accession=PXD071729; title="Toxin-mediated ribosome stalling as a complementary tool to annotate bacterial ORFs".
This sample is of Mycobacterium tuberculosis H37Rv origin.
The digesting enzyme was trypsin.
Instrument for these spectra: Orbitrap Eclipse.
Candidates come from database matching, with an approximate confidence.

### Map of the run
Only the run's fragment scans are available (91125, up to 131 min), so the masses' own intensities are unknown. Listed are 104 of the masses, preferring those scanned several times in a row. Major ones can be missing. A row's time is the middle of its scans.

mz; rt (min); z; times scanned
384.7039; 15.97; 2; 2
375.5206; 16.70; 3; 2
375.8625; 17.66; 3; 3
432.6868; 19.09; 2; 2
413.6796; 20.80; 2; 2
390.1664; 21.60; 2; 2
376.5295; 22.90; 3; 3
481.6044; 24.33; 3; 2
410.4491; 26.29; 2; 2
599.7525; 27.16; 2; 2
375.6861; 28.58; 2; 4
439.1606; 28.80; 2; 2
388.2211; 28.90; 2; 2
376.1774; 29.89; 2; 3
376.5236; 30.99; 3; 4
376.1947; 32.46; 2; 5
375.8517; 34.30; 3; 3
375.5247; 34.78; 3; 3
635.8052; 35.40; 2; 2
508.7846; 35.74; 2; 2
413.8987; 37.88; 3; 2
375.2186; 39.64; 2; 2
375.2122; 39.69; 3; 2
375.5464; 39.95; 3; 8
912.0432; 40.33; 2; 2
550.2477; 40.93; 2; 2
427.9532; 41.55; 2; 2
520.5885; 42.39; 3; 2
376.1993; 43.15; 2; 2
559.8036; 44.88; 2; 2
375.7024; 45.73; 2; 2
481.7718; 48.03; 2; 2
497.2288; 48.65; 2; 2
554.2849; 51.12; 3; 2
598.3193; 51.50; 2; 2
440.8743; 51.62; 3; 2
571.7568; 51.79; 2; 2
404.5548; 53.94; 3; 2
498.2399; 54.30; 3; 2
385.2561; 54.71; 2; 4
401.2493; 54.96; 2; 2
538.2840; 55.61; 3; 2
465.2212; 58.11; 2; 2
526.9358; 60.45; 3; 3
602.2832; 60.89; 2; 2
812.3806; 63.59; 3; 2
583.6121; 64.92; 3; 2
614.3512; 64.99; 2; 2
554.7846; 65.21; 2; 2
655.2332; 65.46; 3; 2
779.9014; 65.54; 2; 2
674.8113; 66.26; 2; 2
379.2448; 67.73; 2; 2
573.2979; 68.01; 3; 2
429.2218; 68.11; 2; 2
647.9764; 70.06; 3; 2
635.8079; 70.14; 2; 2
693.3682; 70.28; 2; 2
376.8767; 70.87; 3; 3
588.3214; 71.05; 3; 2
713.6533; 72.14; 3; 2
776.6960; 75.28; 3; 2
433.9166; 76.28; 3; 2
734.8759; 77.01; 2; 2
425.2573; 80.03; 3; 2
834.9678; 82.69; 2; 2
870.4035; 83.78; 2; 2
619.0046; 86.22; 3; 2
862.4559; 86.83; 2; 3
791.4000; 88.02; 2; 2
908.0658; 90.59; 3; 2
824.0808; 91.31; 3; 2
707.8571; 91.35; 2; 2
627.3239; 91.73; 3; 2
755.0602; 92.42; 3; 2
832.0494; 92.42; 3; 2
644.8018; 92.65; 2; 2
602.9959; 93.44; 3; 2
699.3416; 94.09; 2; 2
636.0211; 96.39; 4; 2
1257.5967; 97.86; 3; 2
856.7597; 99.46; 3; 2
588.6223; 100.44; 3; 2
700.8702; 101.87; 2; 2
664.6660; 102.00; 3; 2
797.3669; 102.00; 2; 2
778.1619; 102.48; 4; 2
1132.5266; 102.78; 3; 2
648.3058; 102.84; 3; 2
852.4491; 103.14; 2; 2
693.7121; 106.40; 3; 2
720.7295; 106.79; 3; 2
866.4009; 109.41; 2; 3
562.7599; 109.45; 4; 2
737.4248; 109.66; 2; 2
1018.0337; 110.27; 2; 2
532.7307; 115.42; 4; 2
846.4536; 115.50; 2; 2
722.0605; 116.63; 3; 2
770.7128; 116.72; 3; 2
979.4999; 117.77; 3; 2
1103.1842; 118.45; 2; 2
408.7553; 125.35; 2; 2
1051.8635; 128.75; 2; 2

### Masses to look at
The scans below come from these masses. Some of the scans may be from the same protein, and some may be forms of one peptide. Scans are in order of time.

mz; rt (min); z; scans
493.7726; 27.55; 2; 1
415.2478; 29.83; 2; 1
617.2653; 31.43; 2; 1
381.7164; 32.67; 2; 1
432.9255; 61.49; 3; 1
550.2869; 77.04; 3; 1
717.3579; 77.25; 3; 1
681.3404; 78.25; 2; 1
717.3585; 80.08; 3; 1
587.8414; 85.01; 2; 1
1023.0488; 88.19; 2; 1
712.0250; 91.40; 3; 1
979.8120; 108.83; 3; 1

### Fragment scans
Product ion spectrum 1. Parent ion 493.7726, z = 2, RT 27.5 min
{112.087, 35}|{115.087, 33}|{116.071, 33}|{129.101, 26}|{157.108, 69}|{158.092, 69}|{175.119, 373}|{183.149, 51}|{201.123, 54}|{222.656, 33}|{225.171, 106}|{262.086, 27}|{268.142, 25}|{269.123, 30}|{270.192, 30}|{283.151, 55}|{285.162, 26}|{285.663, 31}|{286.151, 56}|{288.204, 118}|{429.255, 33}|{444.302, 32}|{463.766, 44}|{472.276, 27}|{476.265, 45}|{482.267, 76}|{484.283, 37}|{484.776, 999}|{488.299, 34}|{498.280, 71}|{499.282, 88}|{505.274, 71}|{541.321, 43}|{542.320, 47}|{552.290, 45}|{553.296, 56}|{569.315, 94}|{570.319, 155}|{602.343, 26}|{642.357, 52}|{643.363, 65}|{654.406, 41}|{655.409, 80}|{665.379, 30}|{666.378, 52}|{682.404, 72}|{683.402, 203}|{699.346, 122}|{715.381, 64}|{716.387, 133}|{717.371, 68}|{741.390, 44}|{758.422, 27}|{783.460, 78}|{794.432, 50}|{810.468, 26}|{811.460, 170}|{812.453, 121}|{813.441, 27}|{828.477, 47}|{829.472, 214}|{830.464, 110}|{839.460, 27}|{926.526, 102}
Matched peaks: y1 +R = 175.119, y5 = 505.274, b2 +RL = 270.192, b4 +PD = 482.267, y1-H2O = 157.108, y1-NH3 = 158.092, y7-H2O = 699.346, p-H2O^2+ = 484.776, immonium R-NH3 = 112.087
ID: RLPDAATSR, tentative
Source protein: DNA ligase D polymerase domain-containing protein (Rv0269c, P95226), if the peptide is right
Another precursor seems to contribute: RINNALQR/2 at m/z 492.79, with b4 = 498.280, b5 = 569.315, b6 = 682.404, y6 = 715.381

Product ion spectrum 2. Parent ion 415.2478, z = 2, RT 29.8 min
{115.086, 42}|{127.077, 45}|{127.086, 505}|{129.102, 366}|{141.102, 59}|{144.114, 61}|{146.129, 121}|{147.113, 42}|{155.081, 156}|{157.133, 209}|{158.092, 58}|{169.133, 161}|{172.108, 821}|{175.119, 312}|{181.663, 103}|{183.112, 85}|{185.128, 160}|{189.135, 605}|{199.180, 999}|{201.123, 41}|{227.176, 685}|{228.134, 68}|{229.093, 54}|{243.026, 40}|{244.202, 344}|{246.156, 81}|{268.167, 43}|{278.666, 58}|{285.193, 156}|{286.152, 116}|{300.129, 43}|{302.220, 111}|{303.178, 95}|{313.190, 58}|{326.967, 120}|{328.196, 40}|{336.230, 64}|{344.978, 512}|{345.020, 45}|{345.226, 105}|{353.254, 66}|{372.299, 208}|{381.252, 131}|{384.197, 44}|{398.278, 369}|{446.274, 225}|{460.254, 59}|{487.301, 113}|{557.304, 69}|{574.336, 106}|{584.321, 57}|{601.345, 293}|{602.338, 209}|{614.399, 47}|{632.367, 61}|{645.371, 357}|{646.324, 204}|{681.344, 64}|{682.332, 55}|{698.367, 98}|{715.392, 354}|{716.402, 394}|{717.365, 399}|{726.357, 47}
Matched peaks: y1 +R = 175.119, y2 +A = 246.156, y3 +V = 345.226, y4 +T = 446.274, y5 +Q = 574.336, y6 +A = 645.371, y7 +A = 716.402, b2 +LA = 185.128, y1-NH3 = 158.092, y3-NH3 = 328.196, y5-NH3 = 557.304, y5-H2O^2+ = 278.666, a2 = 157.133
ID: LAAQTVAR, good
Source protein: DNA ligase D polymerase domain-containing protein (Rv0269c, P95226)

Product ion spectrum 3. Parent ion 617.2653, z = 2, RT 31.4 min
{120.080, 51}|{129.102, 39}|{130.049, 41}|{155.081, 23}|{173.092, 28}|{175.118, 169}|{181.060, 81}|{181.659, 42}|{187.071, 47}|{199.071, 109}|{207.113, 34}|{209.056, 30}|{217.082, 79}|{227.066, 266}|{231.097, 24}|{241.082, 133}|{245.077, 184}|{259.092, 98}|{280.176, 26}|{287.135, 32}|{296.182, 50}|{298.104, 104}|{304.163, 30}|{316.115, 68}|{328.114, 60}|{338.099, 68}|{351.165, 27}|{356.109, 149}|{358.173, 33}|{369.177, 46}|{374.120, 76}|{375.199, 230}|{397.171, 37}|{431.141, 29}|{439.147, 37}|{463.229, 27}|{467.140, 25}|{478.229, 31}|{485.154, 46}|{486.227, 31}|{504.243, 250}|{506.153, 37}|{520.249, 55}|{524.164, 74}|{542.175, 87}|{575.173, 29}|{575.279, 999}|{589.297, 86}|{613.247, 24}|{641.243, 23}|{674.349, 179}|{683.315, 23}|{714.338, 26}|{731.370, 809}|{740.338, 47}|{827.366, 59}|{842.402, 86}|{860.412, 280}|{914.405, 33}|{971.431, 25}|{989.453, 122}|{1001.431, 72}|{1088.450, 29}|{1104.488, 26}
Matched peaks: y1 +R = 175.118, y2 +E = 304.163, y3 +A = 375.199, y4 +E = 504.243, y5 +A = 575.279, y6 +V = 674.349, y7 +G = 731.370, y8 +E = 860.412, y9 +E = 989.453, y10 +D = 1104.488, b2 +ED = 245.077, b3 +E = 374.120, y2-NH3 = 287.135, y3-NH3 = 358.173, y4-H2O = 486.227, y7-NH3 = 714.338, y8-H2O = 842.402, b2-H2O = 227.066, b3-H2O = 356.109, b4-H2O = 485.154, b5-H2O = 542.175, b6-H2O = 641.243, a2 = 217.082, internal EG = 187.071, internal EE-CO = 231.097, internal EE-H2O = 241.082, internal EE = 259.092, internal EEG-H2O = 298.104, internal EEG = 316.115, internal DEEG = 431.141
ID: EDEEGVAEAER, firm
Source protein: ESX-1 secretion-associated protein EspE (espE, P9WJD3)

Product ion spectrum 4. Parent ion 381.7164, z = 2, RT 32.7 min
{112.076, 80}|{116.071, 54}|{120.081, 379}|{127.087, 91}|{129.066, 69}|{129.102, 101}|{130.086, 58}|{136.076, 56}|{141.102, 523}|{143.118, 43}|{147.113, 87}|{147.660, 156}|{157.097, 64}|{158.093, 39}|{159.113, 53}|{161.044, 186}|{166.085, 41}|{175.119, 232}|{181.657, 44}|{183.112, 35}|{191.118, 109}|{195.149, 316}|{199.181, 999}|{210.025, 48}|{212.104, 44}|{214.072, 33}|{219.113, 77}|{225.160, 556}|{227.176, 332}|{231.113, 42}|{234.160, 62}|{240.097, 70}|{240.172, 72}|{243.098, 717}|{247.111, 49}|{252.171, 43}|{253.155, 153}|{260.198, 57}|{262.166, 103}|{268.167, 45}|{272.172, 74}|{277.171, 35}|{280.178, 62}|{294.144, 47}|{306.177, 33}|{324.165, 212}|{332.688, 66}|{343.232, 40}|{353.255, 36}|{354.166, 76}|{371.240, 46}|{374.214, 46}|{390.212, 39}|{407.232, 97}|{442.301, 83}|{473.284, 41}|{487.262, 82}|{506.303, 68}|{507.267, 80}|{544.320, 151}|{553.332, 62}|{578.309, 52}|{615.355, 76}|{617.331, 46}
Matched peaks: y1 +R = 175.119, y3 +AQ = 374.214, y4 +V = 473.284, y5 +A = 544.320, y6 +A = 615.355, b2 +FA = 219.113, y1-NH3 = 158.093, a2 = 191.118, immonium F = 120.081
ID: FAAVAQR, good
Source protein: Probable periplasmic iron-transport lipoprotein (fecB2, L7N6B2)

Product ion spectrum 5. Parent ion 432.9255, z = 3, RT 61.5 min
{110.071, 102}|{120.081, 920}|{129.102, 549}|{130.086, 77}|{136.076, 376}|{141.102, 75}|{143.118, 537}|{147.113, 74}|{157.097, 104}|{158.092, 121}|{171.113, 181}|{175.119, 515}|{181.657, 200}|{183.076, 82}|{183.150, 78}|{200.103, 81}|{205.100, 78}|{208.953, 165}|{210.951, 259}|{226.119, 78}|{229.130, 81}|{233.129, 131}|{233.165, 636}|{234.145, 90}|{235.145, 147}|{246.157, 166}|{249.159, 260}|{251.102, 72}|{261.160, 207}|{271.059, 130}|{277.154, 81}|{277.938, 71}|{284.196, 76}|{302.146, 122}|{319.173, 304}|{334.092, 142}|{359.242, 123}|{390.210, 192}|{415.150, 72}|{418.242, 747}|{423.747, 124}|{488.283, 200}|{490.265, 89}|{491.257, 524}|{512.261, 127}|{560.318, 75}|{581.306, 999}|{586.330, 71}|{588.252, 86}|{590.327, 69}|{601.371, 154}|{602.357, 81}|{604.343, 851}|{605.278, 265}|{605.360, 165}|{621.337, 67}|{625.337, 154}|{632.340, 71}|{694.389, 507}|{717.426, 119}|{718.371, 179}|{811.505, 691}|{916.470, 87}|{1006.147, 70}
Matched peaks: y1 +R = 175.119, y2 +A = 246.157, y3 +I = 359.242, y4 +E = 488.283, y5 +I = 601.371, y7 +PL = 811.505, b2 +AQ = 200.103, y1-NH3 = 158.092, y2-NH3 = 229.130, b2-NH3 = 183.076
ID: AQSAKPLIEIAR, firm
Source protein: DNA ligase D polymerase domain-containing protein (Rv0269c, P95226)
Another precursor seems to contribute: GLLYVSGR/2 at m/z 432.75, with b2 = 171.113, b3 = 284.196, y3 = 319.173, y4 = 418.242, y5 = 581.306, y6 = 694.389

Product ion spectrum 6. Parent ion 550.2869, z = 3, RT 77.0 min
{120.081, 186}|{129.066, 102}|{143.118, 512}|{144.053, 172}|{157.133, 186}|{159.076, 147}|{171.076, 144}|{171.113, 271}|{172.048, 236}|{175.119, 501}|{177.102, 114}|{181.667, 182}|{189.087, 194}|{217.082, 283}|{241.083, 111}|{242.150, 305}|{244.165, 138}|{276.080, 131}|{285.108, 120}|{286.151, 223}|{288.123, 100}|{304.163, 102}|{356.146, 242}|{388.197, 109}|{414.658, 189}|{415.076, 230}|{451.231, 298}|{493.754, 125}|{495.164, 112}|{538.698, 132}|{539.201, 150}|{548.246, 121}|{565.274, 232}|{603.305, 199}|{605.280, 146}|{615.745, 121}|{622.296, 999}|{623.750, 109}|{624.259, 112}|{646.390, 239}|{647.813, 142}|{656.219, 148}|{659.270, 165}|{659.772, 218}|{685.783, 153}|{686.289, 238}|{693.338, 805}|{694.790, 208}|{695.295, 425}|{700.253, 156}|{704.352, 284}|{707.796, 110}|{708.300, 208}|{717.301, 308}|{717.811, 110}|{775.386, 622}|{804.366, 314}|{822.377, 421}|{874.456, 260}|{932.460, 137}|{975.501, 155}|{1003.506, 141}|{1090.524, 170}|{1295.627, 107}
Matched peaks: y1 +R = 175.119, y5 = 603.305, y6 +T = 704.352, y7^2+ +A = 388.197, y9 +TV = 975.501, y10 +D = 1090.524, y12^2+ +GF = 647.813, b2 +AV = 171.113, b3 +A = 242.150, b14-H2O^2+ = 693.338, a2 = 143.118, immonium F = 120.081
ID: AVALGFDTVATGHYAR, firm
Source protein: tRNA-specific 2-thiouridylase MnmA (mnmA, P9WJS5)

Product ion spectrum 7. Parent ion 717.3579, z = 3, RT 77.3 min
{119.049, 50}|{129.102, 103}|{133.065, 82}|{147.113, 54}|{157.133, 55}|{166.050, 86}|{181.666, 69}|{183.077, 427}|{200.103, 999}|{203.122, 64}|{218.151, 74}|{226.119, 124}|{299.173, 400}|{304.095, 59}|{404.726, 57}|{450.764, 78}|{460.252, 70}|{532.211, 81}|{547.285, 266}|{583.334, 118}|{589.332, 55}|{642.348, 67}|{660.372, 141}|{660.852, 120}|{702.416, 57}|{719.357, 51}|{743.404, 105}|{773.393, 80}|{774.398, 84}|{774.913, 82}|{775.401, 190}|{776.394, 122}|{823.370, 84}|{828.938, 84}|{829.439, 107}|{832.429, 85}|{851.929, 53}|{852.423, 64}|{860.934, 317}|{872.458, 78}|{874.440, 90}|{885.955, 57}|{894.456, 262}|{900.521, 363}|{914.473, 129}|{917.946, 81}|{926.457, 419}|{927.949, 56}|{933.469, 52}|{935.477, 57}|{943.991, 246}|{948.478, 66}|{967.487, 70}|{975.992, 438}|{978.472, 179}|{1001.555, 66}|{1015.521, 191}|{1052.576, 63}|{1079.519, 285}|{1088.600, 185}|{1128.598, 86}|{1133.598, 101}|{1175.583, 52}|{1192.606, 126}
Matched peaks: y1 +K = 147.113, y2 +A = 218.151, y4 +NQ = 460.252, y5 +S = 547.285, y6 +I = 660.372, y9 +GNM(ox) = 978.472, y10 +T = 1079.519, y11 +L = 1192.606, y12^2+ +K = 660.852, y14^2+ +LD = 774.913, y15^2+ +D = 832.429, y16^2+ +G = 860.934, y17^2+ +M = 926.457, y18^2+ +V = 975.992, b2 +AQ = 200.103, b3 +V = 299.173, y1-H2O = 129.102, y7-CH4SO = 743.404, y9-CH4SO = 914.473, y10-CH4SO = 1015.521, y11-NH3 = 1175.583, y16-CH4SO^2+ = 828.938, y16-H2O^2+ = 851.929, y16-NH3^2+ = 852.423, y17-CH4SO^2+ = 894.456, y17-NH3^2+ = 917.946, y18-CH4SO^2+ = 943.991, b2-NH3 = 183.077, internal MGD = 304.095, y16-CH4SO^2+ isotope = 829.439
ID: AQVMGDLDKLTGNM(ox)ISNQAK, firm
Source protein: ESX-1 secretion-associated protein EspE (espE, P9WJD3)

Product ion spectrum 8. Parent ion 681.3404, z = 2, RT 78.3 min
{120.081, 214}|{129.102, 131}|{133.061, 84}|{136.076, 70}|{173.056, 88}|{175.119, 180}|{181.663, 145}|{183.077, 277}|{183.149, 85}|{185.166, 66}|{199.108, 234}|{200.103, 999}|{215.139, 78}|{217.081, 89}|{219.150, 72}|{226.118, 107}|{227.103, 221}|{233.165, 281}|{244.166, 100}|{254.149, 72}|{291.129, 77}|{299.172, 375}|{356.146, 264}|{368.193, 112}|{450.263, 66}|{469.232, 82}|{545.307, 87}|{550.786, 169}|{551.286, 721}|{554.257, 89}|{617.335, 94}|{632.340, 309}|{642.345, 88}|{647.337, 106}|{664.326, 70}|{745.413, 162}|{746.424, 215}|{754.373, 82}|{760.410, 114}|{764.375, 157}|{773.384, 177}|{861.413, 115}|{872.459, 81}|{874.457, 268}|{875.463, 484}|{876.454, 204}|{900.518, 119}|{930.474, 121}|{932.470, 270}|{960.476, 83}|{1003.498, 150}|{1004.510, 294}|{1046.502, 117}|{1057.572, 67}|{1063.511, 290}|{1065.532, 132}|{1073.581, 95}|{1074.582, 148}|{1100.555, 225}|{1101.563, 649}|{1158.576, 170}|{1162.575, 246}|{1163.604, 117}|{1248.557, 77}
Against scan 7, this peptide measures about 788.39 Da lighter. The peaks in common include scan 7's b2 and b3. Moved by the same mass: that scan's y10 to 291.129 (y3 here).
Matched peaks: y1 +N = 133.061, y3 +TG = 291.129, y6 +DKL = 647.337, y9 +GDL = 932.470, y10 +M = 1063.511, y11 +V = 1162.575, b2 +AQ = 200.103, b3 +V = 299.172, y2-NH3 = 173.056, b2-NH3 = 183.077
ID: AQVMGDLDKLTGN, firm
Source protein: ESX-1 secretion-associated protein EspE (espE, P9WJD3)

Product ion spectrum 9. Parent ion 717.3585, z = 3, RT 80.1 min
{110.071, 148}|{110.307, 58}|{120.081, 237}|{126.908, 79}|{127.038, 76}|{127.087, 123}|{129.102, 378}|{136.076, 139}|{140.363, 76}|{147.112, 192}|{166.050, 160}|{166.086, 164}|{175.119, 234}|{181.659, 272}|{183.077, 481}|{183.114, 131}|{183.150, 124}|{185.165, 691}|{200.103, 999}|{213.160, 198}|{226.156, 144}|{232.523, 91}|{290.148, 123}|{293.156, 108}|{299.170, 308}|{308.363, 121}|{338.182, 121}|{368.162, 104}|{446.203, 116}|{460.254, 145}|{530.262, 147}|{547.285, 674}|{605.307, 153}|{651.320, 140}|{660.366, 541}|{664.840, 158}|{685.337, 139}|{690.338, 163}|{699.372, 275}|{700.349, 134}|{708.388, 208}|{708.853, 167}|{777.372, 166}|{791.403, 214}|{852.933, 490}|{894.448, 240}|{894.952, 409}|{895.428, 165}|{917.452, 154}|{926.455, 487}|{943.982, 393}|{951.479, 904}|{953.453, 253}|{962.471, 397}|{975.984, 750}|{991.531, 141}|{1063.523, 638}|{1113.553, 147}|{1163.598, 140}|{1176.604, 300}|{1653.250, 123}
Same precursor as scan 7, but 3 min later. A modification may sit on another residue here, which would move the fragments between the two sites. Shared peaks include scan 7's b2, b3, y1, y4, y5, y6, y17^2+ and y18^2+.
Matched peaks: y1 +K = 147.112, y4 +NQA = 460.254, y5 +S = 547.285, y6 +I = 660.366, y7 +M = 791.403, y9 +GN = 962.471, y10 +T = 1063.523, y11 +L = 1176.604, y16^2+ = 852.933, y17^2+ +M(ox) = 926.455, y18^2+ +V = 975.984, b2 +AQ = 200.103, b3 +V = 299.170, b4 +M(ox) = 446.203, y1-H2O = 129.102, y5-NH3 = 530.262, y17-CH4SO^2+ = 894.448, y17-H2O^2+ = 917.452, y18-CH4SO^2+ = 943.982, b2-NH3 = 183.077, y17-CH4SO^2+ isotope = 894.952
ID: AQVM(ox)GDLDKLTGNMISNQAK, firm
Source protein: ESX-1 secretion-associated protein EspE (espE, P9WJD3)

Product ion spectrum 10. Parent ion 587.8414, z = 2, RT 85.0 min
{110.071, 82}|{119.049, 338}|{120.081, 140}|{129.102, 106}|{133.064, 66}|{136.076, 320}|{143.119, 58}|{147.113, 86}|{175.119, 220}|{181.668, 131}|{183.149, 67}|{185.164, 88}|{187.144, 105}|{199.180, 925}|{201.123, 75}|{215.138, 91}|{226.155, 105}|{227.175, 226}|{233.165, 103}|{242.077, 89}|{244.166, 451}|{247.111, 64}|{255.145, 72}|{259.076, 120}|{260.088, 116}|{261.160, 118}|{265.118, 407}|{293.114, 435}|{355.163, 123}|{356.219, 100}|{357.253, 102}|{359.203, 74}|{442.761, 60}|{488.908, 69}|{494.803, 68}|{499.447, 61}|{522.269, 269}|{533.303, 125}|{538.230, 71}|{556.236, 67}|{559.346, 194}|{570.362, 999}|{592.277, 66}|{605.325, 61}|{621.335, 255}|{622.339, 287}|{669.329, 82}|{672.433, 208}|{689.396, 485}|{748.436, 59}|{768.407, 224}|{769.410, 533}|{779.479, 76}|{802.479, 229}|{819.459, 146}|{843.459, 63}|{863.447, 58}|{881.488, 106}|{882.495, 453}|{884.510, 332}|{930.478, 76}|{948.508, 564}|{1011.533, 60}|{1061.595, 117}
Matched peaks: y1 +K = 147.113, y2 +P = 244.166, y3 +L = 357.253, y5 +TT = 559.346, y6 +L = 672.433, y7 +M(ox) = 819.459, y8 +E = 948.508, y9 +I = 1061.595, b2 +LI = 227.175, b3 +E = 356.219, y1-H2O = 129.102, y2-H2O = 226.155, y8-CH4SO = 884.510, a2 = 199.180
ID: LIEM(ox)LTTLPK, firm
Source protein: ESX-1 secretion-associated protein EspE (espE, P9WJD3)
Another precursor seems to contribute: YEIFVYSPR/2 at m/z 587.30, with y1 = 175.119, b2 = 293.114, y3 = 359.203, y4 = 522.269, y5 = 621.335, y6 = 768.407, y7 = 881.488

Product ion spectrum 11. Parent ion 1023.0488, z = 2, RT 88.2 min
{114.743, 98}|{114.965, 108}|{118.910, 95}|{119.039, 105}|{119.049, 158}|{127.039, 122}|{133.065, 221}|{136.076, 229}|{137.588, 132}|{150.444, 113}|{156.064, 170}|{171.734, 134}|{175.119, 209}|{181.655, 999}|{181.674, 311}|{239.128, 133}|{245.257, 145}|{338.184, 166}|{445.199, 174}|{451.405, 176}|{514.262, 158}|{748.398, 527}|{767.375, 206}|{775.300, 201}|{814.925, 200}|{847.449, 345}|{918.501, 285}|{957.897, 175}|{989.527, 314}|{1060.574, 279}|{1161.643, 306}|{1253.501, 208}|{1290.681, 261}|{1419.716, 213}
Matched peaks: y1 +R = 175.119, y8 = 748.398, y9 +V = 847.449, y10 +A = 918.501, y11 +A = 989.527, y12 +A = 1060.574, y13 +T = 1161.643, y14 +E = 1290.681, y15 +E = 1419.716
ID: VVVGLSAEETAAAVGSTTGAVR, good
Source protein: ECF RNA polymerase sigma factor SigD (sigD, P9WGG9)

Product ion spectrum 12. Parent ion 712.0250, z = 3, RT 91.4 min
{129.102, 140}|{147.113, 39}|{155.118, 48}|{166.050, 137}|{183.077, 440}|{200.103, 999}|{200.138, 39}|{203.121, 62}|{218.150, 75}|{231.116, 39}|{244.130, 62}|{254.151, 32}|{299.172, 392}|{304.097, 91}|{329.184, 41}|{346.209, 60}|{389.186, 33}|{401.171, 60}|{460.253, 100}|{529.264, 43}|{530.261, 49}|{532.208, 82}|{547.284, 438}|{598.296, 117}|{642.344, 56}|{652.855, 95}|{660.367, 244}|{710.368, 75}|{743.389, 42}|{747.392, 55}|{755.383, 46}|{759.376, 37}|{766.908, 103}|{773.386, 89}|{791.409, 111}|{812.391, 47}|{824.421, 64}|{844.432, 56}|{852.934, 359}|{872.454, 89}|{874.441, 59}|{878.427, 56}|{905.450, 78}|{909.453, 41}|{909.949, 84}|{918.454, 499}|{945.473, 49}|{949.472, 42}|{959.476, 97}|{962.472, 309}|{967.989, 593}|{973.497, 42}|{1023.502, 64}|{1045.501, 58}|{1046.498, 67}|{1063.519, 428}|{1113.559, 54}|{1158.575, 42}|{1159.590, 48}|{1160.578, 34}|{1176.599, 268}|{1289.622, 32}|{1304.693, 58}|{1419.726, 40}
Compared with scan 7, the neutral mass is about 16.00 Da lighter. Recurring here: scan 7's b2, b3, y1, y2, y4, y5 and y6. Moved by the same mass, divided by the ion's charge: that scan's y9 to 962.472, y10 to 1063.519, y11 to 1176.599, y12^2+ to 652.855, y14^2+ to 766.908.
Matched peaks: y1 +K = 147.113, y2 +A = 218.150, y3 +Q = 346.209, y4 +N = 460.253, y5 +S = 547.284, y6 +I = 660.367, y7 +M = 791.409, y8 +N = 905.450, y9 +G = 962.472, y10 +T = 1063.519, y11 +L = 1176.599, y12 +K = 1304.693, y12^2+ = 652.855, y13 +D = 1419.726, y13^2+ = 710.368, y14^2+ +L = 766.908, y15^2+ +D = 824.421, y16^2+ +G = 852.934, y17^2+ +M = 918.454, y18^2+ +V = 967.989, b2 +AQ = 200.103, b3 +V = 299.172, y1-H2O = 129.102, y2-H2O = 200.138, y3-NH3 = 329.184, y5-NH3 = 530.261, y10-H2O = 1045.501, y10-NH3 = 1046.498, y17-H2O^2+ = 909.453, y17-NH3^2+ = 909.949, y18-NH3^2+ = 959.476, y19-NH3^2+ = 1023.502, b2-NH3 = 183.077, internal VM-CO = 203.121, internal VM = 231.116, internal DK = 244.130, internal MGD = 304.097
ID: AQVMGDLDKLTGNMISNQAK, firm
Source protein: ESX-1 secretion-associated protein EspE (espE, P9WJD3)

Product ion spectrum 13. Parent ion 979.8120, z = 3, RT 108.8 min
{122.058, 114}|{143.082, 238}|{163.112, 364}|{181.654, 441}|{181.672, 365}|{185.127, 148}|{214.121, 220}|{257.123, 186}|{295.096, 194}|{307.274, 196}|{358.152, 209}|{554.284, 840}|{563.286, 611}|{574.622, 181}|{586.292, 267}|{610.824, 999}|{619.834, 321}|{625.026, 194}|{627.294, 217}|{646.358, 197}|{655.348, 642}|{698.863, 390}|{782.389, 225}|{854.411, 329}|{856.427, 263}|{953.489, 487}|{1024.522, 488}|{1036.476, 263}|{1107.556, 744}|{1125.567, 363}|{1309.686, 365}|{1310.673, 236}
Matched peaks: b2 +AA = 143.082, b3 +A = 214.121, b8 = 854.411, b9 +V = 953.489, b10 +A = 1024.522, b11 +T = 1125.567, b11^2+ = 563.286, b12^2+ +L = 619.834, b13 +A = 1309.686, b13^2+ = 655.348, b14^2+ +S = 698.863, b11-H2O = 1107.556, b11-H2O^2+ = 554.284, b12-H2O^2+ = 610.824, b18-NH3^2+ = 856.427, internal AI = 185.127, internal ANA = 257.123
ID: AAAIHDQFVATLASSASSYAATEVANAAAAS, good
Source protein: PE family protein PE13 (PE13, Q79FR3)

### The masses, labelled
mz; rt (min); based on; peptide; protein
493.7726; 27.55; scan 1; RLPDAATSR (only a guess); DNA ligase D polymerase domain-containing protein (P95226), if the peptide is right
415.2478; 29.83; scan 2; LAAQTVAR; DNA ligase D polymerase domain-containing protein (P95226)
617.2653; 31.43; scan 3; EDEEGVAEAER; espE
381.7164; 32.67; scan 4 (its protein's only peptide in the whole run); FAAVAQR; fecB2 (rests on one peptide)
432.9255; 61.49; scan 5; AQSAKPLIEIAR; DNA ligase D polymerase domain-containing protein (P95226)
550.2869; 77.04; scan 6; AVALGFDTVATGHYAR; mnmA
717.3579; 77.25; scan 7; AQVMGDLDKLTGNM(ox)ISNQAK; espE
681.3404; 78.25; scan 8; AQVMGDLDKLTGN; espE
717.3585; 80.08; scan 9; AQVM(ox)GDLDKLTGNMISNQAK; espE
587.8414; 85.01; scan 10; LIEM(ox)LTTLPK; espE
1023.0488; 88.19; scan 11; VVVGLSAEETAAAVGSTTGAVR; sigD
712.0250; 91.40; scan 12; AQVMGDLDKLTGNMISNQAK; espE
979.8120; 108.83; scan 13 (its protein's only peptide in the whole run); AAAIHDQFVATLASSASSYAATEVANAAAAS; PE13 (rests on one peptide)

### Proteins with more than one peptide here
- Scans 2 and 5: 2 peptides of DNA ligase D polymerase domain-containing protein (Rv0269c, P95226). These scans cover residues 199-206 and 314-325 of its 397 residues. Scan 1 may belong here too.
- Scans 3, 7, 8, 9, 10 and 12: 4 peptides of ESX-1 secretion-associated protein EspE (espE, P9WJD3). These scans cover residues 75-94, 171-180 and 373-383 of its 402 residues.